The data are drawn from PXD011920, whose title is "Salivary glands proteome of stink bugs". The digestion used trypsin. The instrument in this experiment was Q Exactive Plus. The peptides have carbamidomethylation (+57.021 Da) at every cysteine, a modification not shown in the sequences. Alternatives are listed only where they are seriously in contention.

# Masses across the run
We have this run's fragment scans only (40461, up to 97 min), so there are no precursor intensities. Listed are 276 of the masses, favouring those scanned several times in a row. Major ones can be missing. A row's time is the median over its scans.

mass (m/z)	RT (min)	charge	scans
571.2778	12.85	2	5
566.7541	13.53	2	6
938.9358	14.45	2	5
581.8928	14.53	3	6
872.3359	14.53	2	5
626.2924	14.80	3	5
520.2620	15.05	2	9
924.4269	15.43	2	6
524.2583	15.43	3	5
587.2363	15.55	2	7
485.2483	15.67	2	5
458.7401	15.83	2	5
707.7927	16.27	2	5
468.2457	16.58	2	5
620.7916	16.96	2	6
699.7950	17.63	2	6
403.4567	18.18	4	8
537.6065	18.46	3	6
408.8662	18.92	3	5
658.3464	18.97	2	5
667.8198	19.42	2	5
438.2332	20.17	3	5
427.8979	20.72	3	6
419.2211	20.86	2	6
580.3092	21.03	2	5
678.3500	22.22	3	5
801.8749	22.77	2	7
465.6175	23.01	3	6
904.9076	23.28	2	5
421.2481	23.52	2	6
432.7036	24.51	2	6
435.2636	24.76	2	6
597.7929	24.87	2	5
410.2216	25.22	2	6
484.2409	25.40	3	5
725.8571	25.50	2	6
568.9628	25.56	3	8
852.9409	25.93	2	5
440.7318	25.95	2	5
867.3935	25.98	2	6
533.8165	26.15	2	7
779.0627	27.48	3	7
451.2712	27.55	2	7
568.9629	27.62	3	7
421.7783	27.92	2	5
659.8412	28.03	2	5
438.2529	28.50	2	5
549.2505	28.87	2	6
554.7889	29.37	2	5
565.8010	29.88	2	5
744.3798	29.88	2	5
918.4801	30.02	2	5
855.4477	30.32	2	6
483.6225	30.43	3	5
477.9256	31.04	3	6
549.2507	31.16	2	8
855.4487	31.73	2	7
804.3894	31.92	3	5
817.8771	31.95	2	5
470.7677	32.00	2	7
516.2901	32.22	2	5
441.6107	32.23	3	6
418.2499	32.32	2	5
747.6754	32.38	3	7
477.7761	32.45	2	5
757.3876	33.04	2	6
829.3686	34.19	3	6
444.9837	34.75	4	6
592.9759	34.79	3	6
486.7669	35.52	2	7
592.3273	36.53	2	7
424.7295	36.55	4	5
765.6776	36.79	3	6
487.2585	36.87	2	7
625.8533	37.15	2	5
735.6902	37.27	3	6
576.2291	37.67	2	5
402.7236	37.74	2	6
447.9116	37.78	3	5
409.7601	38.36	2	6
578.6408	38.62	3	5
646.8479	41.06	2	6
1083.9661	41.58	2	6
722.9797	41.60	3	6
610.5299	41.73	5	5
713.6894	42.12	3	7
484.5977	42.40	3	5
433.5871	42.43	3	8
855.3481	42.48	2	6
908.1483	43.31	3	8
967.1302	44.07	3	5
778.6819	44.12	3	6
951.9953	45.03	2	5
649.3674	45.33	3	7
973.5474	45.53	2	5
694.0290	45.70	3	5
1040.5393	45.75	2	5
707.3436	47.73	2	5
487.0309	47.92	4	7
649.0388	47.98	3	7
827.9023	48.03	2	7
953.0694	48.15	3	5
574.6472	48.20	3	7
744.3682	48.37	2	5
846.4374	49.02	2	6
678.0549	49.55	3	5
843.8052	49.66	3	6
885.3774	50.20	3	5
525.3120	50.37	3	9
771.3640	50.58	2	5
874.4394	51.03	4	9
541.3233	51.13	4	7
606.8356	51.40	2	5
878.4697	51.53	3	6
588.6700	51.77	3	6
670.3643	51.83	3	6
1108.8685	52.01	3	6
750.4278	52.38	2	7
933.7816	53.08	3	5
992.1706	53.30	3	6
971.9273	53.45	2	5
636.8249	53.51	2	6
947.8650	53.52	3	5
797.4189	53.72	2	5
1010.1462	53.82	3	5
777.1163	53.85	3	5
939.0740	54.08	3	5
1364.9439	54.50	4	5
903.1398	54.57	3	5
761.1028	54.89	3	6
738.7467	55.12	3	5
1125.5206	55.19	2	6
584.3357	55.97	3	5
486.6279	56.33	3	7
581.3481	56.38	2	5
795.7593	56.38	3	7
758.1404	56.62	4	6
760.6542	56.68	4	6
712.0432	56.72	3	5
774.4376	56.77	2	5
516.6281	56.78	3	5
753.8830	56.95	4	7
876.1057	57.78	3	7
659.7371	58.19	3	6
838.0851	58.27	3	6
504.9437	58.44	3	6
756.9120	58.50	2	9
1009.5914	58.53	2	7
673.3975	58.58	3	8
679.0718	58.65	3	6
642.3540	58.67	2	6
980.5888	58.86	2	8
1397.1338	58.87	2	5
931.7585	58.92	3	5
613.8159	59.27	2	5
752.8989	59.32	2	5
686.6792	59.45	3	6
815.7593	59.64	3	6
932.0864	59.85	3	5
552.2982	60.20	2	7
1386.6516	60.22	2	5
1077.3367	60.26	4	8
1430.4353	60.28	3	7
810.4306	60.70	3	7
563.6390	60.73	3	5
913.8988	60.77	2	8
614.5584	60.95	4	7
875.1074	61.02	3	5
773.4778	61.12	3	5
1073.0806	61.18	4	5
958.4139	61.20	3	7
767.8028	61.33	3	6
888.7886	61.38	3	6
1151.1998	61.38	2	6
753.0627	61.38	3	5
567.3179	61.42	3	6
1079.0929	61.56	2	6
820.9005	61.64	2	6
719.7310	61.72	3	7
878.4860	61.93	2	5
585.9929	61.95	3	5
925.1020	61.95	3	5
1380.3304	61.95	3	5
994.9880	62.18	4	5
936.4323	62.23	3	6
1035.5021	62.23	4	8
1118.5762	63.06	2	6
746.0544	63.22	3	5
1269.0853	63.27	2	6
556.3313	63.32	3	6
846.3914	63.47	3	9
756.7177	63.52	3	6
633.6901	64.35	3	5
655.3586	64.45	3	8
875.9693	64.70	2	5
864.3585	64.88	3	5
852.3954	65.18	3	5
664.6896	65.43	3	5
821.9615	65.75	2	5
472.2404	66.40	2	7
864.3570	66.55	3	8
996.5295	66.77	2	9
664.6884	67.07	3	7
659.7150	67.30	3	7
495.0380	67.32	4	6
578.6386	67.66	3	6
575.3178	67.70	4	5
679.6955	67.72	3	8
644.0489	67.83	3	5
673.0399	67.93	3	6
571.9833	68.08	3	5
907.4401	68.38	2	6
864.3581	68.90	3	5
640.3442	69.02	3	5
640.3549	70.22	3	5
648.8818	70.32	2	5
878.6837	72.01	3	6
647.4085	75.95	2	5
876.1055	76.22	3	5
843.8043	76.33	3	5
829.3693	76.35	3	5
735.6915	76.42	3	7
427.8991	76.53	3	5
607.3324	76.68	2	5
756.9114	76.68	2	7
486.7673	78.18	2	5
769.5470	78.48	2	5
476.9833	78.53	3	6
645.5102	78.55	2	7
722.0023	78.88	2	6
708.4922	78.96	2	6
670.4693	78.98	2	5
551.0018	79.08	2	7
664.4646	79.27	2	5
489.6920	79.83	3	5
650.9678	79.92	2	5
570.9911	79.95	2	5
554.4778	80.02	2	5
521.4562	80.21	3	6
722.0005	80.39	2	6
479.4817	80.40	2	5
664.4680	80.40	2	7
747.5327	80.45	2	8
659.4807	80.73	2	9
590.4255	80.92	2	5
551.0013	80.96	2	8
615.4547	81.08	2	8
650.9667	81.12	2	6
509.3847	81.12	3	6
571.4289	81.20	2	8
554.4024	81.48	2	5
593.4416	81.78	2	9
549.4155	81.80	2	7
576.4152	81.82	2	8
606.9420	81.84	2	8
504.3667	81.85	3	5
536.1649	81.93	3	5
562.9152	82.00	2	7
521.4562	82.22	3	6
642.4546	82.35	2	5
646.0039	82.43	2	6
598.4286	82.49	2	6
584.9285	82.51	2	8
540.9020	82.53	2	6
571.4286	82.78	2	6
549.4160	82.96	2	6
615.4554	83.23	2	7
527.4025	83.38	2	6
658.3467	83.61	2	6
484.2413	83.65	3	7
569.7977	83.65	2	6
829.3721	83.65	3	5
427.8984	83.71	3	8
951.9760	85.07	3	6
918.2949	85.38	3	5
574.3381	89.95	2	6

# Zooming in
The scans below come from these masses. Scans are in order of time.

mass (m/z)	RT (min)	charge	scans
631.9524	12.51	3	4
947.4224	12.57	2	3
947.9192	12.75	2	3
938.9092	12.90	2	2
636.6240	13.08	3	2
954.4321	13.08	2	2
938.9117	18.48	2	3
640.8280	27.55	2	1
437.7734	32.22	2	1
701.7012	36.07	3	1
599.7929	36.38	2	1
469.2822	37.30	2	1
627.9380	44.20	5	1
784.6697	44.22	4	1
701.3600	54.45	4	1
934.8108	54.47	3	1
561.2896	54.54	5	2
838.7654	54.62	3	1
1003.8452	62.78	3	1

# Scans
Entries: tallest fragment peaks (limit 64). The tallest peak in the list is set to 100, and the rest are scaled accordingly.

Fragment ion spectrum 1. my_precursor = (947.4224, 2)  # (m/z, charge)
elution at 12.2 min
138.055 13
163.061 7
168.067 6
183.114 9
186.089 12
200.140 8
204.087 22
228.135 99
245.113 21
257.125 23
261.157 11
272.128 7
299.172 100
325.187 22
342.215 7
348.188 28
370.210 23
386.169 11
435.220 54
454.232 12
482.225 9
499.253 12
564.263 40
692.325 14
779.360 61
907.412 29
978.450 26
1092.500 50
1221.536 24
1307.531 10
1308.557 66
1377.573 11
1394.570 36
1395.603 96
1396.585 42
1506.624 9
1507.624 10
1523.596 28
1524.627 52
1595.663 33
Best hit: LNAAESSENAQSQESSNK, probability 99%
Peak annotations:
ion	m/z
int NA	186.089
a2	200.140
b2	228.135
int NAA	257.125
y2	261.157
b3	299.172
a4	342.215
y3	348.188
b4	370.210
int NAAE	386.169
y4	435.220
b5-NH3	482.225
b5	499.253
y5	564.263
y6	692.325
y7	779.360
y8	907.412
y9	978.450
y10	1092.500
y11	1221.536
y12	1308.557
y13-H2O	1377.573
y13	1395.603
y14-H2O	1506.624
y14-NH3	1507.624
y14	1524.627
y15	1595.663

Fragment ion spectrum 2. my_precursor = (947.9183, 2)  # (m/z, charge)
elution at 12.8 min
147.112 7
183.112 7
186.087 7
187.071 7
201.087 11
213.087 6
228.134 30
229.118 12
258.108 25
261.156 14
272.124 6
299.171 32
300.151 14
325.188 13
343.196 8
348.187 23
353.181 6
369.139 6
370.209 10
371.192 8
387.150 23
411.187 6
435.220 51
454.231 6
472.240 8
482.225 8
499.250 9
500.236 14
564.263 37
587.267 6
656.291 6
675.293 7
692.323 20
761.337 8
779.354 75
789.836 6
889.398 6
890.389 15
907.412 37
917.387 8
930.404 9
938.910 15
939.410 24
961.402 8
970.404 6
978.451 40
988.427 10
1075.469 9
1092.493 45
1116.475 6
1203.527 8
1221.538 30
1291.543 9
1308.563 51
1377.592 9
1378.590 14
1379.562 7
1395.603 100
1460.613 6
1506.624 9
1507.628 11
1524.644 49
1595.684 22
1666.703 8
Compared with scan 1, the neutral mass is about 0.99 Da heavier. The peaks in common include that scan's y8, y9, y10, y11, y12, y13, y14 and y15. Moved by the same mass: scan 1's b4 to 371.192, b5 to 500.236.
Best hit: LN[Deamidated]AAESSENAQSQESSNK, probability 95%
Peak annotations:
ion	m/z
y1	147.112
int NA	186.087
int N[Deamidated]A	187.071
int AE	201.087
b2	229.118
int QE	258.108
y2	261.156
int AAE	272.124
b3	300.151
a4	343.196
y3	348.187
b4-H2O	353.181
b4	371.192
int N[Deamidated]AAE	387.150
y4	435.220
a5	472.240
b5-H2O	482.225
b5	500.236
y5	564.263
b6	587.267
b7-H2O	656.291
y6-NH3	675.293
y6	692.323
y7-H2O	761.337
y7	779.354
y15-NH3(2+)	789.836
y8-H2O	889.398
y8-NH3	890.389
y8	907.412
b9	917.387
prec-H2O(2+)	938.910
prec-NH3(2+)	939.410
b10-H2O	970.404
y9	978.451
b10	988.427
y10-NH3	1075.469
y10	1092.493
b11	1116.475
b12	1203.527
y11	1221.538
y12-NH3	1291.543
y12	1308.563
y13-H2O	1377.592
y13-NH3	1378.590
y13	1395.603
b14	1460.613
y14-H2O	1506.624
y14-NH3	1507.628
y14	1524.644
y15	1595.684
y16	1666.703

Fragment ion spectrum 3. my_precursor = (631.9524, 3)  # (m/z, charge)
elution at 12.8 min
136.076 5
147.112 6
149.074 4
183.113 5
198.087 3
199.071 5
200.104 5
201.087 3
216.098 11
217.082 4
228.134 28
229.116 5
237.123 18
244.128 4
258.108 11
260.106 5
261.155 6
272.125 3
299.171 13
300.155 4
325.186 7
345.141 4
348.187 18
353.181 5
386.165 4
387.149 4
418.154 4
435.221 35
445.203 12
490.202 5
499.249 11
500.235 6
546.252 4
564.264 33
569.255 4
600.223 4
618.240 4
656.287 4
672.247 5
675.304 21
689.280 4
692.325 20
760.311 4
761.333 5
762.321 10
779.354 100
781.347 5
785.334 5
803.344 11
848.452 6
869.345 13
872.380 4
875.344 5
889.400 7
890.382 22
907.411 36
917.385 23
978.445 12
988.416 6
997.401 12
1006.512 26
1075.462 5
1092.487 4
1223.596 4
Same neutral mass as scan 1, in a different charge state. The peaks in common include scan 1's y3, y4, y5, y6, y7, y8, y9 and y10.
Best hit: LNAAESSENAQSQESSNK, probability 99%
Peak annotations:
ion	m/z
y1	147.112
int QS-H2O	198.087
int ES-H2O	199.071
int AQ	200.104
int AE	201.087
int QS	216.098
int ES	217.082
b2	228.134
y2-NH3	244.128
int QE	258.108
y2	261.155
int AAE	272.125
b3	299.171
int SQE	345.141
y3	348.187
b4-NH3	353.181
int NAAE	386.165
int SSEN	418.154
y4	435.221
y8-H2O(2+)	445.203
b5	499.249
y5-H2O	546.252
y5	564.264
b6-NH3	569.255
b7-NH3	656.287
y6-NH3	675.304
y6	692.325
y7-H2O	761.333
y7-NH3	762.321
y7	779.354
b8-NH3	785.334
y8-H2O	889.400
y8-NH3	890.382
y8	907.411
y9	978.445
y10-NH3	1075.462
y10	1092.487

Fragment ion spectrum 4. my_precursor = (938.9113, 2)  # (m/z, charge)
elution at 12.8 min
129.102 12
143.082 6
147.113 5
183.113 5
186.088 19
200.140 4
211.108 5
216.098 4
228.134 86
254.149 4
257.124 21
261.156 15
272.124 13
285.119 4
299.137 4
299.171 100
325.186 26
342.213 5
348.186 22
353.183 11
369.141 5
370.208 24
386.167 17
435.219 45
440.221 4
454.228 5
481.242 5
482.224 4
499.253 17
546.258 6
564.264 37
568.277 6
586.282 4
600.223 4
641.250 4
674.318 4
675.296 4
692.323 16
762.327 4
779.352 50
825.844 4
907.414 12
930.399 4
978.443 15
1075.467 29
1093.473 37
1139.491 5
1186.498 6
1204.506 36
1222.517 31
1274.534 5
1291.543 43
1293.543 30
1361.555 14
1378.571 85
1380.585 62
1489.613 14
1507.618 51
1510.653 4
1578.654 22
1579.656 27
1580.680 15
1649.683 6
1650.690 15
Against scan 1, this peptide measures about 17.02 Da lighter. Shared peaks include scan 1's y2, y3, y4, y5, y6, y7, y8 and y9. Shifted by that mass: that scan's y10 to 1075.467, y11 to 1204.506, y12 to 1291.543, y13 to 1378.571, y14 to 1507.618.
Best hit: LNAAESSEN[Ammonia-loss]AQSQESSNK, probability 75%
Peak annotations:
ion	m/z
y1-H2O	129.102
int AA	143.082
y1	147.113
int NA	186.088
a2	200.140
b2-NH3	211.108
int QS	216.098
b2	228.134
int NAA	257.124
y2	261.156
int AAE	272.124
b3	299.171
a4	342.213
y3	348.186
b4-NH3	353.183
b4	370.208
int NAAE	386.167
y4	435.219
b5-H2O	481.242
b5-NH3	482.224
b5	499.253
y5-H2O	546.258
y5	564.264
b6-H2O	568.277
b6	586.282
y6-H2O	674.318
y6-NH3	675.296
y6	692.323
y7-NH3	762.327
y7	779.352
y8	907.414
prec-NH3(2+)	930.399
y9	978.443
y10	1075.467
y11-H2O	1186.498
y11	1204.506
y12	1291.543
y13-NH3	1361.555
y13	1378.571
y14-H2O	1489.613
y14	1507.618
y15	1578.654
y15 iso1	1579.656
y16	1649.683

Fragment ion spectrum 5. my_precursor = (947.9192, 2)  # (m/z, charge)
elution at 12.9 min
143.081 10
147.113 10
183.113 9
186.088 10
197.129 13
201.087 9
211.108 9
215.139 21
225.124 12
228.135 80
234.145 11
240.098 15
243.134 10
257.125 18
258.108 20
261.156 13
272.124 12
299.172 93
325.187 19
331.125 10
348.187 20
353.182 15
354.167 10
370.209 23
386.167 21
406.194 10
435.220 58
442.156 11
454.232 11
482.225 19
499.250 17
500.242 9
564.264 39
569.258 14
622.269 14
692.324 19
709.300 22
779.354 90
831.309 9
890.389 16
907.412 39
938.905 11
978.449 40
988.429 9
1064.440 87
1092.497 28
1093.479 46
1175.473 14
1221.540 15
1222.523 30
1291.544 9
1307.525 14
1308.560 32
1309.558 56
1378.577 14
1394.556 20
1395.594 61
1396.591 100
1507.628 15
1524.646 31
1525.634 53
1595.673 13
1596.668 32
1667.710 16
The same precursor as scan 2 and at about the same time. A modification may sit on another residue here, which would move the fragments between the two sites. Shared peaks include that scan's y2, y3, y4, y5, y6, y7, y8 and y9.
Best hit: LNAAESSEN[Deamidated]AQSQESSNK, probability 95%
Peak annotations:
ion	m/z
int AA	143.081
y1	147.113
int NA	186.088
int AE	201.087
b2-NH3	211.108
b2	228.135
int QE-H2O	240.098
int NAA	257.125
int QE	258.108
y2	261.156
int AAE	272.124
b3	299.172
y3	348.187
b4-NH3	353.182
b4	370.209
int NAAE	386.167
y4	435.220
b5-NH3	482.225
b5	499.250
y5	564.264
b6-NH3	569.258
y6	692.324
y7	779.354
y8-NH3	890.389
y8	907.412
prec-H2O(2+)	938.905
y9	978.449
b10	988.429
y10	1093.479
y11	1222.523
y12-H2O	1291.544
y12	1309.558
y13-H2O	1378.577
y13	1396.591
y14-H2O	1507.628
y14	1525.634
y15	1596.668
y16	1667.710

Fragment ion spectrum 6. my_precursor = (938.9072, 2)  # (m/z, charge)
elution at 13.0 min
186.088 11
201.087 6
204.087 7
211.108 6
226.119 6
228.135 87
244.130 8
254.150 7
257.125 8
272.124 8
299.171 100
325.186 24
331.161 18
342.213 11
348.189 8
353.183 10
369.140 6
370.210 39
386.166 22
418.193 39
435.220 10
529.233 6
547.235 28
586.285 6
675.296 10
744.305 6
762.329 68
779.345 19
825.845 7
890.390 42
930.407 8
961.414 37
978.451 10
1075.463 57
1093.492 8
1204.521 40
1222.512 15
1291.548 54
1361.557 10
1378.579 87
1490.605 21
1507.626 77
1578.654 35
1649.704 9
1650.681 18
Best hit: no reliable match

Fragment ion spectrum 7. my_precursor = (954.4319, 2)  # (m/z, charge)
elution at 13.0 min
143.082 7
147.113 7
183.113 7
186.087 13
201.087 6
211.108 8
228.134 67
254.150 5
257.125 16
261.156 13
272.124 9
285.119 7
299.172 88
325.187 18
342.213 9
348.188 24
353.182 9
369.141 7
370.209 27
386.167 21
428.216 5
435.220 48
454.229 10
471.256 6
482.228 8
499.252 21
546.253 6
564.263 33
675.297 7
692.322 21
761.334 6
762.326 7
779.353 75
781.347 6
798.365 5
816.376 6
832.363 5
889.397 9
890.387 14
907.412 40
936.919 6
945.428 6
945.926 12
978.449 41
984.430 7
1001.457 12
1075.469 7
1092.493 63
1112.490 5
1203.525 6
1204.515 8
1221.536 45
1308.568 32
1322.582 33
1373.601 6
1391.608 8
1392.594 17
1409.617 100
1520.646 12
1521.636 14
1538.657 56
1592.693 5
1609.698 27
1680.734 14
Best hit: unassigned

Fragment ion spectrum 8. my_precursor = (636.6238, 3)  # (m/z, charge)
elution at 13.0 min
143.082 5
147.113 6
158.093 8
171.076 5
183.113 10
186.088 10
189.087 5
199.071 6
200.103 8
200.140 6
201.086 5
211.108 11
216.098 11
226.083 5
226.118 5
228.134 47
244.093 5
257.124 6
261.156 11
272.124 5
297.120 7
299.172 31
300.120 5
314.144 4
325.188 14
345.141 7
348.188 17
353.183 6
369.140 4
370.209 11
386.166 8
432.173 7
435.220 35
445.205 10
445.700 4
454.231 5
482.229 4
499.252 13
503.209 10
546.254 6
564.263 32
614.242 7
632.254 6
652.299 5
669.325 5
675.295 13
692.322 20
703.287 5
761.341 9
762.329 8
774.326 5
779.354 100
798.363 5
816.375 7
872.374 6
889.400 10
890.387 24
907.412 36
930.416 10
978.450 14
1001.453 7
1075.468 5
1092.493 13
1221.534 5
Best hit: LNAAESSE[Methyl]NAQSQESSNK, probability 45%; alternatively LNAAE[Methyl]SSENAQSQESSNK, probability 20%
Peak annotations for the leading candidate:
ion	m/z
int AA	143.082
y1	147.113
int NA-CO	158.093
int NA	186.088
int AQ	200.103
a2	200.140
int AE	201.086
b2-NH3	211.108
int QS	216.098
b2	228.134
int NAA	257.124
y2	261.156
int AAE	272.124
b3	299.172
int NAQ	314.144
int SE[Methyl]N	345.141
y3	348.188
b4-NH3	353.183
b4	370.209
int NAAE	386.166
int SSE[Methyl]N	432.173
y4	435.220
y8-H2O(2+)	445.205
y8-NH3(2+)	445.700
b5-NH3	482.229
b5	499.252
y5-H2O	546.254
y5	564.263
y6-NH3	675.295
y6	692.322
y7-H2O	761.341
y7-NH3	762.329
y7	779.354
b8-H2O	798.363
b8	816.375
y8-H2O	889.400
y8-NH3	890.387
y8	907.412
b9	930.416
y9	978.450
b10	1001.453
y10-NH3	1075.468
y10	1092.493

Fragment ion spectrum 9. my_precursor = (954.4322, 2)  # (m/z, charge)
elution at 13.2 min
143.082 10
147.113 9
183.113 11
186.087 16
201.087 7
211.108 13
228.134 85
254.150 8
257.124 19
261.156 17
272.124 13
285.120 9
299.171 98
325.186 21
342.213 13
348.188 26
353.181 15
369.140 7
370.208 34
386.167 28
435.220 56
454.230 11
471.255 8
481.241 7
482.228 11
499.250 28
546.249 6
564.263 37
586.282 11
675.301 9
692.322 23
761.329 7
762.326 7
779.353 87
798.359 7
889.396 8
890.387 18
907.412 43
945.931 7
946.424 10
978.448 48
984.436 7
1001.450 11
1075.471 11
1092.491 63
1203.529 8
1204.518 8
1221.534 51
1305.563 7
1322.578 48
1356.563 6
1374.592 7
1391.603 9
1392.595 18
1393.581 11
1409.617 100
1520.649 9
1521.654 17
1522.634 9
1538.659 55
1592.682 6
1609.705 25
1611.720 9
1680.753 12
Best hit: LNAAESSE[Methyl]NAQSQESSNK, probability 35%
Peak annotations:
ion	m/z
int AA	143.082
y1	147.113
int NA	186.087
int AE	201.087
b2-NH3	211.108
b2	228.134
int NAA	257.124
y2	261.156
int AAE	272.124
b3	299.171
a4	342.213
y3	348.188
b4-NH3	353.181
b4	370.208
int NAAE	386.167
y4	435.220
a5	471.255
b5-H2O	481.241
b5-NH3	482.228
b5	499.250
y5-H2O	546.249
y5	564.263
b6	586.282
y6-NH3	675.301
y6	692.322
y7-NH3	762.326
y7	779.353
b8-H2O	798.359
y8-H2O	889.396
y8-NH3	890.387
y8	907.412
y9	978.448
b10-NH3	984.436
b10	1001.450
y10-NH3	1075.471
y10	1092.491
y12-NH3	1305.563
y12	1322.578
y13-H2O	1391.603
y13-NH3	1392.595
y13	1409.617
y14-H2O	1520.649
y14-H2O iso1	1521.654
y14	1538.659
y15	1609.705

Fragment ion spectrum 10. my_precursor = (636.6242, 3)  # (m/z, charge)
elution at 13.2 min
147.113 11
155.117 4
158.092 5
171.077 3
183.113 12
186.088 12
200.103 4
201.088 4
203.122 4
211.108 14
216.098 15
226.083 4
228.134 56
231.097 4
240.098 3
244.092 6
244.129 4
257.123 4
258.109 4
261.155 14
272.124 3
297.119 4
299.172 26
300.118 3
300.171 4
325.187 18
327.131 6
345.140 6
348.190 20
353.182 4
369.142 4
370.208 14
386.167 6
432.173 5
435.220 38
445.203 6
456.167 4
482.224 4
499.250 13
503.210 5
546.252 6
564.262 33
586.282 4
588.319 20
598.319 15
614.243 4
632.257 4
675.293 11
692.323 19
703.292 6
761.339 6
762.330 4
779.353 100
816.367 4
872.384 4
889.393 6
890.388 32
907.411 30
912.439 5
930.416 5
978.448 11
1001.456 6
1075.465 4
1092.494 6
Against scan 3, this peptide measures about 14.02 Da heavier. Recurring here: that scan's y3, y4, y5, y6, y7, y8, y9 and y10.
Best hit: LNAAESSE[Methyl]NAQSQESSNK, probability 85%
Peak annotations:
ion	m/z
y1	147.113
int NA-CO	158.092
int NA	186.088
int AQ	200.103
int AE	201.088
b2-NH3	211.108
int QS	216.098
b2	228.134
int SE[Methyl]	231.097
int E[Methyl]N-H2O	240.098
y2-NH3	244.129
int NAA	257.123
int E[Methyl]N	258.109
y2	261.155
int AAE	272.124
b3	299.172
int SE[Methyl]N-H2O	327.131
int SE[Methyl]N	345.140
y3	348.190
b4-NH3	353.182
b4	370.208
int NAAE	386.167
int SSE[Methyl]N	432.173
y4	435.220
y8-H2O(2+)	445.203
b5-NH3	482.224
b5	499.250
y5-H2O	546.252
y5	564.262
b6	586.282
y6-NH3	675.293
y6	692.323
y7-H2O	761.339
y7-NH3	762.330
y7	779.353
b8	816.367
y8-H2O	889.393
y8-NH3	890.388
y8	907.411
b9	930.416
y9	978.448
b10	1001.456
y10-NH3	1075.465
y10	1092.494

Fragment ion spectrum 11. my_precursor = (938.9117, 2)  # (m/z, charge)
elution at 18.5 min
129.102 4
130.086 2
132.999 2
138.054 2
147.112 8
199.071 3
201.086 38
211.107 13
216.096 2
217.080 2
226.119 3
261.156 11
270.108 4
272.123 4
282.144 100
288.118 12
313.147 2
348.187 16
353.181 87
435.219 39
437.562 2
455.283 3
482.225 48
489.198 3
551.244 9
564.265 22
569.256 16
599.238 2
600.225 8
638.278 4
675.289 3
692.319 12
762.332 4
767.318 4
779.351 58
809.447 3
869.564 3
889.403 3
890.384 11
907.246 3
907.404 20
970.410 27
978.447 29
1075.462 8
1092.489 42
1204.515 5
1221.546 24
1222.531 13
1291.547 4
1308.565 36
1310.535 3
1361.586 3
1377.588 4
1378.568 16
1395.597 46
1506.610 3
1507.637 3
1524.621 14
Against scan 1, the neutral mass is about 17.02 Da lighter. Shared peaks include that scan's y5, y6, y7, y8, y9, y10, y12 and y13. Moved by the same mass: that scan's b2 to 211.107, b3 to 282.144, b4 to 353.181, b5 to 482.225.
Best hit: LN[Ammonia-loss]AAESSENAQSQESSNK, probability 75%
Peak annotations:
ion	m/z
y1-H2O	129.102
y1-NH3	130.086
y1	147.112
int ES-H2O	199.071
int AE	201.086
b2	211.107
int QS	216.096
int ES	217.080
y2	261.156
int AES-H2O	270.108
int AAE	272.123
b3	282.144
int AES	288.118
y3	348.187
b4	353.181
y4	435.219
b5	482.225
b6-H2O	551.244
y5	564.265
b6	569.256
b7-H2O	638.278
y6-NH3	675.289
y6	692.319
y7-NH3	762.332
b8-H2O	767.318
y7	779.351
y8-H2O	889.403
y8-NH3	890.384
y8	907.404
b10	970.410
y9	978.447
y10-NH3	1075.462
y10	1092.489
y11-NH3	1204.515
y12-NH3	1291.547
y12	1308.565
y13-H2O	1377.588
y13-NH3	1378.568
y13	1395.597

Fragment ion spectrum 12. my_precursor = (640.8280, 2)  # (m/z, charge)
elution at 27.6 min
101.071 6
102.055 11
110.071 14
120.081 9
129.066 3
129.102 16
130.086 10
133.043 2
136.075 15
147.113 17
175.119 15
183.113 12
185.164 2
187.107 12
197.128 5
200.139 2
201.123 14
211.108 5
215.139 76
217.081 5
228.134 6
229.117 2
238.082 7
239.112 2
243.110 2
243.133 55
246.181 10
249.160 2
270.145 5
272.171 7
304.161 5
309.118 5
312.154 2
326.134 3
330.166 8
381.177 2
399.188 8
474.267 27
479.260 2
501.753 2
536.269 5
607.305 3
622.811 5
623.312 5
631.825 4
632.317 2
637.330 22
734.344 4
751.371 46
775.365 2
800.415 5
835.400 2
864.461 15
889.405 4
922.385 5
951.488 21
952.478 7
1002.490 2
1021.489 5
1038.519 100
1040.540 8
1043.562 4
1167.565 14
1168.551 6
Best hit: LESSLNYGLER, probability 99%
Peak annotations:
ion	m/z
E immonium	102.055
Y immonium	136.075
y1	175.119
int SL-H2O	183.113
int LN-CO	200.139
int SL	201.123
a2	215.139
int ES	217.081
int LN	228.134
b2	243.133
y2	304.161
b3-H2O	312.154
b3	330.166
b4-H2O	399.188
y4	474.267
prec-H2O(2+)	631.825
prec-NH3(2+)	632.317
y5	637.330
y6-NH3	734.344
y6	751.371
y7	864.461
y8	951.488
y9-NH3	1021.489
y9	1038.519
y10	1167.565

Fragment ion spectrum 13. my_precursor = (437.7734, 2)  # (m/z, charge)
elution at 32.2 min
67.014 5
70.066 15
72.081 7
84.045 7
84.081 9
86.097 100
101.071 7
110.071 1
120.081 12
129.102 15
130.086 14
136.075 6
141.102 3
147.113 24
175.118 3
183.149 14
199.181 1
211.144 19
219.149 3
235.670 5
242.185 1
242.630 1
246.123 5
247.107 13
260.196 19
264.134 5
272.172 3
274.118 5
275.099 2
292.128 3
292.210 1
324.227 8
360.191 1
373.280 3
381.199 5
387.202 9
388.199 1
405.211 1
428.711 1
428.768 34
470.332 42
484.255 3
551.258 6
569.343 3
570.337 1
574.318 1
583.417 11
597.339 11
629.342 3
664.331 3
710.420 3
Best hit: QYLPIIK, probability 95%
Peak annotations:
ion	m/z
P immonium	70.066
Q-NH3 immonium	84.045
K-NH3 immonium	84.081
L/I immonium	86.097
a1	101.071
y1-H2O	129.102
y1-NH3	130.086
Y immonium	136.075
y1	147.113
int LP-CO	183.149
int LP	211.144
y4(2+)	235.670
y2-H2O	242.185
y2	260.196
a2	264.134
b2-H2O	274.118
b2-NH3	275.099
b2	292.128
y5(2+)	292.210
int LPI	324.227
y3	373.280
b3-H2O	387.202
b3	405.211
prec-H2O(2+)	428.768
y4	470.332
b4-H2O	484.255
y5	583.417
b5-H2O	597.339
b6-H2O	710.420

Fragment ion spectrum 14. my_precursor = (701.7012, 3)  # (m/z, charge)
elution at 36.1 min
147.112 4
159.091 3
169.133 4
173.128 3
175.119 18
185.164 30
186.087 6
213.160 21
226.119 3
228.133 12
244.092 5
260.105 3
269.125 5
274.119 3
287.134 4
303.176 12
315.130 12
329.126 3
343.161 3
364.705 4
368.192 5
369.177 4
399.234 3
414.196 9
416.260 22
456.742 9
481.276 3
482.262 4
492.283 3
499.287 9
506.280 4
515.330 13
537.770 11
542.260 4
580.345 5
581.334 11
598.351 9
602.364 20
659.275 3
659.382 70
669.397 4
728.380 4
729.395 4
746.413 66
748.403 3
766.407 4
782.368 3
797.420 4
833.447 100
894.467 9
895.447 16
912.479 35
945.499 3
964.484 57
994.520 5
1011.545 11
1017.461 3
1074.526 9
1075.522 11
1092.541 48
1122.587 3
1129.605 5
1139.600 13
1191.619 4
Best hit: LVANTVANEVQMSSGSVIQR, probability 99%
Peak annotations:
ion	m/z
y1	175.119
a2	185.164
int AN	186.087
b2	213.160
int VQ	228.133
int NE	244.092
int QM	260.105
int ANT-H2O	269.125
int ANT	287.134
y2	303.176
int ANE	315.130
int NEV	343.161
y7-H2O(2+)	364.705
y3-NH3	399.234
int VANE	414.196
y3	416.260
b5-H2O	481.276
b5-NH3	482.262
b5	499.287
y4	515.330
y10-H2O(2+)	537.770
b6-H2O	580.345
b6-NH3	581.334
b6	598.351
y5	602.364
y6	659.382
b7	669.397
y7-NH3	729.395
y7	746.413
b8-NH3	766.407
y8	833.447
b9-H2O	894.467
b9-NH3	895.447
b9	912.479
y9	964.484
b10-NH3	994.520
b10	1011.545
y10-H2O	1074.526
y10-NH3	1075.522
y10	1092.541
b11-NH3	1122.587
b11	1139.600
y11	1191.619

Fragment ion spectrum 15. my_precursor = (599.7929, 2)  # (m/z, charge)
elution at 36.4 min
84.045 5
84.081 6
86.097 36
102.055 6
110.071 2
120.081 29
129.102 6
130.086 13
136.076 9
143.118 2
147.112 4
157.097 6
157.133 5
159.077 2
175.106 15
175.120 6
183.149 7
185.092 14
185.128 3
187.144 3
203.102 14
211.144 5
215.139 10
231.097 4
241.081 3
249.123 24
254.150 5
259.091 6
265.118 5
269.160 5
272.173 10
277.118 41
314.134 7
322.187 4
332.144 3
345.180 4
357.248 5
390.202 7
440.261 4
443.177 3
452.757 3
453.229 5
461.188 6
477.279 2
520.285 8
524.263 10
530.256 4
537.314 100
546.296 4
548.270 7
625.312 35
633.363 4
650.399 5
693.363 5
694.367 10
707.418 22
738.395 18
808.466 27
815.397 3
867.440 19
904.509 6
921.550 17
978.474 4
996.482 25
Best hit: TTEEITAMFR, probability 99%
Peak annotations:
ion	m/z
E-H2O immonium	84.045
L/I immonium	86.097
E immonium	102.055
F immonium	120.081
a2	175.106
y1	175.120
b2-H2O	185.092
b2	203.102
b3-H2O	314.134
y2	322.187
b3	332.144
b4-H2O	443.177
y3	453.229
b4	461.188
y4	524.263
y5	625.312
y6	738.395
y7	867.440
y8-H2O	978.474
y8	996.482

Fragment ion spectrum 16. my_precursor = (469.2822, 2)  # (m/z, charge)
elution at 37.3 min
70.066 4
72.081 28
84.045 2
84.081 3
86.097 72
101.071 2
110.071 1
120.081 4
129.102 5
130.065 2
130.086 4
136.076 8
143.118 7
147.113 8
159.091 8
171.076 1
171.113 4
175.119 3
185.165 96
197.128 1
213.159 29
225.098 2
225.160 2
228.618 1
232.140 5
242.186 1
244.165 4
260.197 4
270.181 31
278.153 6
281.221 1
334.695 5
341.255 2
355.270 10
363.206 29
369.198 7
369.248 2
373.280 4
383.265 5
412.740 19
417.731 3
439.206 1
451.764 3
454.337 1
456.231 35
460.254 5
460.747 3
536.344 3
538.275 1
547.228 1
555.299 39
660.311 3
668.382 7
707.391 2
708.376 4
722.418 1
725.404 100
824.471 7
Best hit: LVGLVSHGR, probability 99%
Peak annotations:
ion	m/z
V immonium	72.081
L/I immonium	86.097
H immonium	110.071
int GL-CO	143.118
int GL	171.113
y1	175.119
a2	185.165
b2	213.159
int SH	225.098
y4(2+)	228.618
y2	232.140
a3	242.186
b3	270.181
y5(2+)	278.153
y6(2+)	334.695
a4	355.270
y7(2+)	363.206
y3	369.198
int VGLV	369.248
b4	383.265
y8(2+)	412.740
y4-NH3	439.206
y4	456.231
y5-NH3	538.275
y5	555.299
y6	668.382
y7-H2O	707.391
y7-NH3	708.376
y7	725.404
y8	824.471

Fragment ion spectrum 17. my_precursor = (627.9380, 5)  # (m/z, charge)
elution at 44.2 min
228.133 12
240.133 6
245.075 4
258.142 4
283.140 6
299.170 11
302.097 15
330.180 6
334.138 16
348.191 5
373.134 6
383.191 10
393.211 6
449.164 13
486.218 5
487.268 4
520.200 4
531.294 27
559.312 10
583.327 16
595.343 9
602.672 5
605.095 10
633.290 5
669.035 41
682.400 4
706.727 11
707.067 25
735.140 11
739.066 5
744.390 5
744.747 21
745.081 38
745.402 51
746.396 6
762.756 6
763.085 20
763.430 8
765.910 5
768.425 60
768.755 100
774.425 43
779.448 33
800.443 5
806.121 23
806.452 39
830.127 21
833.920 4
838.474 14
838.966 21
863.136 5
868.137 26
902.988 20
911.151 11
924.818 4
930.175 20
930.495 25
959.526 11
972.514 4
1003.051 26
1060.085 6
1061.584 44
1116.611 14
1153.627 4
Best hit: SIFGEDALANLSIEKPFNKPNAPVTGHIR, probability 99%
Peak annotations:
ion	m/z
int NL	228.133
int EK-H2O	240.133
int ED	245.075
int EK	258.142
int PNA	283.140
int LAN	299.170
int GED	302.097
b3-H2O	330.180
int FGE	334.138
b3	348.191
int GEDA	373.134
int FGED	449.164
int KPFN	487.268
y10(2+)	531.294
y15(3+)	559.312
y5	583.327
y11(2+)	595.343
y18(3+)	669.035
y6	682.400
y19(3+)	706.727
y19(3+) iso1	707.067
y20(3+)	744.747
y20(3+) iso1	745.081
y14-NH3(2+)	765.910
y21(3+)	768.425
y21(3+) iso1	768.755
y14(2+)	774.425
y7	779.448
y22(3+)	806.121
y22(3+) iso1	806.452
y15(2+)	838.474
y24(3+)	868.137
y16(2+)	902.988
y25(3+)	911.151
y26(3+)	930.175
y17(2+)	959.526
y18(2+)	1003.051
y10	1061.584
y20(2+)	1116.611

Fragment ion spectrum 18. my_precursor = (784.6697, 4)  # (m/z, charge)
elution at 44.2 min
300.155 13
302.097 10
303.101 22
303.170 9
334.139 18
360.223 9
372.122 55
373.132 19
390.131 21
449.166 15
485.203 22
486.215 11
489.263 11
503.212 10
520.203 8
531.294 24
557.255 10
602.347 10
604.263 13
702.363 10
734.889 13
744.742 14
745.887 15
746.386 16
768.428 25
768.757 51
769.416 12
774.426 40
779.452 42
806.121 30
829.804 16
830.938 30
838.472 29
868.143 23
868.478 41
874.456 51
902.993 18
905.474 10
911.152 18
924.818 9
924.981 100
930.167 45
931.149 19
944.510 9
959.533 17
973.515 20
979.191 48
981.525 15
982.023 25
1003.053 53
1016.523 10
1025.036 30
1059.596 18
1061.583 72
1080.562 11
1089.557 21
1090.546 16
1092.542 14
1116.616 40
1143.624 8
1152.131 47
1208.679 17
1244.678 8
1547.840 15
Same neutral mass as scan 17, in a different charge state and at about the same time. Shared peaks include scan 17's y18(2+), y20(2+), y20(3+), y21(3+), y22(3+), y24(3+), y25(3+) and y26(3+).
Best hit: SIFGEDALANLSIEKPFNKPNAPVTGHIR, probability 99%
Peak annotations:
ion	m/z
int DAL	300.155
int GED	302.097
int FGE	334.139
int FGED	449.166
y10(2+)	531.294
y20(3+)	744.742
y21(3+)	768.428
y21(3+) iso1	768.757
y14(2+)	774.426
y7	779.452
y22(3+)	806.121
y23(3+)	829.804
y15(2+)	838.472
y24(3+)	868.143
y24(3+) iso1	868.478
y16(2+)	902.993
y25(3+)	911.152
y26(3+)	930.167
y17(2+)	959.533
y27(3+)	979.191
y18(2+)	1003.053
y19(2+)	1059.596
y10	1061.583
y20(2+)	1116.616
y21-NH3(2+)	1143.624
y21(2+)	1152.131
y22(2+)	1208.679
y14	1547.840

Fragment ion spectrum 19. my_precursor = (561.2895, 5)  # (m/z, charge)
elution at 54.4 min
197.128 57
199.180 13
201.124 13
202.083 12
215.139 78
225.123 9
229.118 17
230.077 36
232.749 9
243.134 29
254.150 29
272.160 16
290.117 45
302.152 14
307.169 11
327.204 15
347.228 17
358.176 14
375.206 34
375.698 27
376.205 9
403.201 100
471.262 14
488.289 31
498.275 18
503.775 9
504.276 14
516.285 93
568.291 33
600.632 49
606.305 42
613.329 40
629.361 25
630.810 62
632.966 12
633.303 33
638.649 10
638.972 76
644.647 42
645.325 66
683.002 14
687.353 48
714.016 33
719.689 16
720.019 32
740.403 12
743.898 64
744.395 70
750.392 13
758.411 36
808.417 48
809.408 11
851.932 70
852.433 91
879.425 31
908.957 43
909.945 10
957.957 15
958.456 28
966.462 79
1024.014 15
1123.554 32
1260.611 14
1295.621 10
Best hit: ITGMLLEIDNSELLHMLEHHESLK, probability 99%
Peak annotations:
ion	m/z
b2-H2O	197.128
int SL	201.124
int NS	202.083
b2	215.139
int LE-H2O	225.123
int ID	229.118
int DN	230.077
int LE	243.134
b3-H2O	254.150
b3	272.160
int TGM	290.117
int GML	302.152
y5(2+)	307.169
y3	347.228
a4	375.206
y6(2+)	375.698
b4	403.201
a5	488.289
b5-H2O	498.275
b5	516.285
y14(3+)	568.291
y15(3+)	606.305
y5	613.329
y10(2+)	630.810
y16(3+)	644.647
y11(2+)	687.353
b7-H2O	740.403
y12(2+)	743.898
y12(2+) iso1	744.395
y6	750.392
b7	758.411
y13(2+)	808.417
y14(2+)	851.932
y14(2+) iso1	852.433
y7	879.425
y15(2+)	908.957
y16-NH3(2+)	957.957
y16-NH3(2+) iso1	958.456
y16(2+)	966.462
y9	1123.554
y10	1260.611

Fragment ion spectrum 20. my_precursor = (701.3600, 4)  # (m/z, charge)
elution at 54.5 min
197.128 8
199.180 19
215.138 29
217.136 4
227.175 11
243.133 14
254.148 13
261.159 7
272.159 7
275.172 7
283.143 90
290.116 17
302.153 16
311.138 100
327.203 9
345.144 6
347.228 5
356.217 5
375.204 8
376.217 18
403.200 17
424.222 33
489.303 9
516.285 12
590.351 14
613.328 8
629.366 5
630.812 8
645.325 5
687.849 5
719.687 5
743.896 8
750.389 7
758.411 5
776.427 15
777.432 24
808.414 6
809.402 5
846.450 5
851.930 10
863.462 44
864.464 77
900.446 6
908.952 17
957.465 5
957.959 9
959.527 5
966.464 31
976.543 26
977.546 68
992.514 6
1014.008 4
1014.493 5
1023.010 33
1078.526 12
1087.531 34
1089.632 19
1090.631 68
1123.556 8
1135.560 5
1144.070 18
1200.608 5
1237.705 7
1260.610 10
Same neutral mass as scan 19, in a different charge state and at about the same time. Shared peaks include scan 19's y9, y10, y10(2+), y12(2+), y13(2+), y14(2+), y15(2+) and y16(2+).
Best hit: ITGMLLEIDNSELLHMLEHHESLK, probability 99%
Peak annotations:
ion	m/z
b2-H2O	197.128
b2	215.138
b3-H2O	254.148
b3	272.159
int TGM	290.116
int GML	302.153
y3	347.228
int LLE	356.217
a4	375.204
b4	403.200
b5	516.285
y5	613.328
b6	629.366
y10(2+)	630.812
y12(2+)	743.896
y6	750.389
b7	758.411
y13(2+)	808.414
y14(2+)	851.930
y15-NH3(2+)	900.446
y15(2+)	908.952
y16-H2O(2+)	957.465
y16-NH3(2+)	957.959
y16(2+)	966.464
y8	992.514
y17-H2O(2+)	1014.008
y17-NH3(2+)	1014.493
y17(2+)	1023.010
y18-H2O(2+)	1078.526
y18(2+)	1087.531
y9	1123.556
y19-NH3(2+)	1135.560
y19(2+)	1144.070
y20(2+)	1200.608
y10	1260.610

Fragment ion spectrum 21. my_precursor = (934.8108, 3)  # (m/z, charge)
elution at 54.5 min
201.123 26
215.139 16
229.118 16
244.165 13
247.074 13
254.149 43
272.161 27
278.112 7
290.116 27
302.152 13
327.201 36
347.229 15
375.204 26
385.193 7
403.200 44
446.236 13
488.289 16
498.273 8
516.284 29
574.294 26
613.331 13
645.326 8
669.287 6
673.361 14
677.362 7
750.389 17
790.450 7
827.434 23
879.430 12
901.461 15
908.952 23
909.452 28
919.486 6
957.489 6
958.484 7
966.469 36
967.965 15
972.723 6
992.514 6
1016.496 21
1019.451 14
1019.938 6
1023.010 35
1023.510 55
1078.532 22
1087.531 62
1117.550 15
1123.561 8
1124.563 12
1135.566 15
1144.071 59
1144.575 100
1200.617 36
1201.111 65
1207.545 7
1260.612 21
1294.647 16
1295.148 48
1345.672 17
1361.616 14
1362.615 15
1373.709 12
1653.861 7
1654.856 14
The same neutral mass as scan 20, in a different charge state and at about the same time. The peaks in common include scan 20's y9, y10, y15(2+), y16(2+), y17(2+), y18(2+), y19(2+) and y20(2+).
Best hit: ITGMLLEIDNSELLHMLEHHESLK, probability 99%
Peak annotations:
ion	m/z
int SL	201.123
b2	215.139
int ID	229.118
a3	244.165
b3-H2O	254.149
b3	272.161
int TGM	290.116
int GML	302.152
y3	347.229
a4	375.204
b4-H2O	385.193
b4	403.200
a5	488.289
b5-H2O	498.273
b5	516.284
y5	613.331
y6	750.389
y7	879.430
y15(2+)	908.952
y15(2+) iso1	909.452
y16(2+)	966.469
y8	992.514
y17(2+)	1023.010
y17(2+) iso1	1023.510
y18-H2O(2+)	1078.532
y18(2+)	1087.531
y9	1123.561
y19-NH3(2+)	1135.566
y19(2+)	1144.071
y19(2+) iso1	1144.575
y20(2+)	1200.617
y20(2+) iso1	1201.111
y10	1260.612
y22(2+)	1294.647
y22(2+) iso1	1295.148
y11	1373.709

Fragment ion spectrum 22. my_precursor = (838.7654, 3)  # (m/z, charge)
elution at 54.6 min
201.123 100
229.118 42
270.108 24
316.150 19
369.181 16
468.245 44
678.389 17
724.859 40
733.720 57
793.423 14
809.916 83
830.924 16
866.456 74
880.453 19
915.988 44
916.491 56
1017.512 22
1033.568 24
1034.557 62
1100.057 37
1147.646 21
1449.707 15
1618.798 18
Best hit: DLSPGDVVIGLSSSGLHSN[Deamidated]GFSLVR, probability 90%
Peak annotations:
ion	m/z
a2	201.123
b2	229.118
int PGD	270.108
b3	316.150
int PGDVV	468.245
y6	678.389
y14(2+)	724.859
y22(3+)	733.720
y7	793.423
y16(2+)	809.916
y17(2+)	866.456
y8	880.453
y18(2+)	915.988
y18(2+) iso1	916.491
y9	1017.512

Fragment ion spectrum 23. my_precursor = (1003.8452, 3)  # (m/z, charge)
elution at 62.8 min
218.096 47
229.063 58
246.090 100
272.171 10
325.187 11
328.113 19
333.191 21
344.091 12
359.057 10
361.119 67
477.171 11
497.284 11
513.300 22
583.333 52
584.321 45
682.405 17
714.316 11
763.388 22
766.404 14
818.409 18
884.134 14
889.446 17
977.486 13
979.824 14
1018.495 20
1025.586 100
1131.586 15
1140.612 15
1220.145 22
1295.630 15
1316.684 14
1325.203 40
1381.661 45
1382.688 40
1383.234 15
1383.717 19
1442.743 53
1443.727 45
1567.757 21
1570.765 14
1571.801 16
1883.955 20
Best hit: NMDPLNENVVSLLQSSQDPFVVHIWK, probability 90%
Peak annotations:
ion	m/z
a2	218.096
b2-NH3	229.063
b2	246.090
int PLN	325.187
y2	333.191
b3-NH3	344.091
b3	361.119
y8(2+)	513.300
y4	583.333
y5	682.405
y8	1025.586
y9	1140.612
y21(2+)	1220.145
y23-NH3(2+)	1316.684
y23(2+)	1325.203
y12	1442.743
b14	1567.757

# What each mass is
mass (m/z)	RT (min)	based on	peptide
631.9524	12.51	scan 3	LNAAESSENAQSQESSNK
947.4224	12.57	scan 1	LNAAESSENAQSQESSNK
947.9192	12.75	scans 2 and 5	LN[Deamidated]AAESSENAQSQESSNK
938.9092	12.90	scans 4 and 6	LNAAESSEN[Ammonia-loss]AQSQESSNK (uncertain)
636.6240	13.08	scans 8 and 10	LNAAESSE[Methyl]NAQSQESSNK
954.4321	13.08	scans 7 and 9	LNAAESSE[Methyl]NAQSQESSNK (only a guess)
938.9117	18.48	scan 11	LN[Ammonia-loss]AAESSENAQSQESSNK (uncertain)
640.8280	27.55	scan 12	LESSLNYGLER
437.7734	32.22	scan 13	QYLPIIK
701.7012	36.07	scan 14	LVANTVANEVQMSSGSVIQR
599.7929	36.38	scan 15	TTEEITAMFR
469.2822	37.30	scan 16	LVGLVSHGR
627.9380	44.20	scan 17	SIFGEDALANLSIEKPFNKPNAPVTGHIR
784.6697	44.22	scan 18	SIFGEDALANLSIEKPFNKPNAPVTGHIR
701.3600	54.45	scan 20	ITGMLLEIDNSELLHMLEHHESLK
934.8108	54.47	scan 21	ITGMLLEIDNSELLHMLEHHESLK
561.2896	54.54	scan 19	ITGMLLEIDNSELLHMLEHHESLK
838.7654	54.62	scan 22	DLSPGDVVIGLSSSGLHSN[Deamidated]GFSLVR
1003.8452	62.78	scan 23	NMDPLNENVVSLLQSSQDPFVVHIWK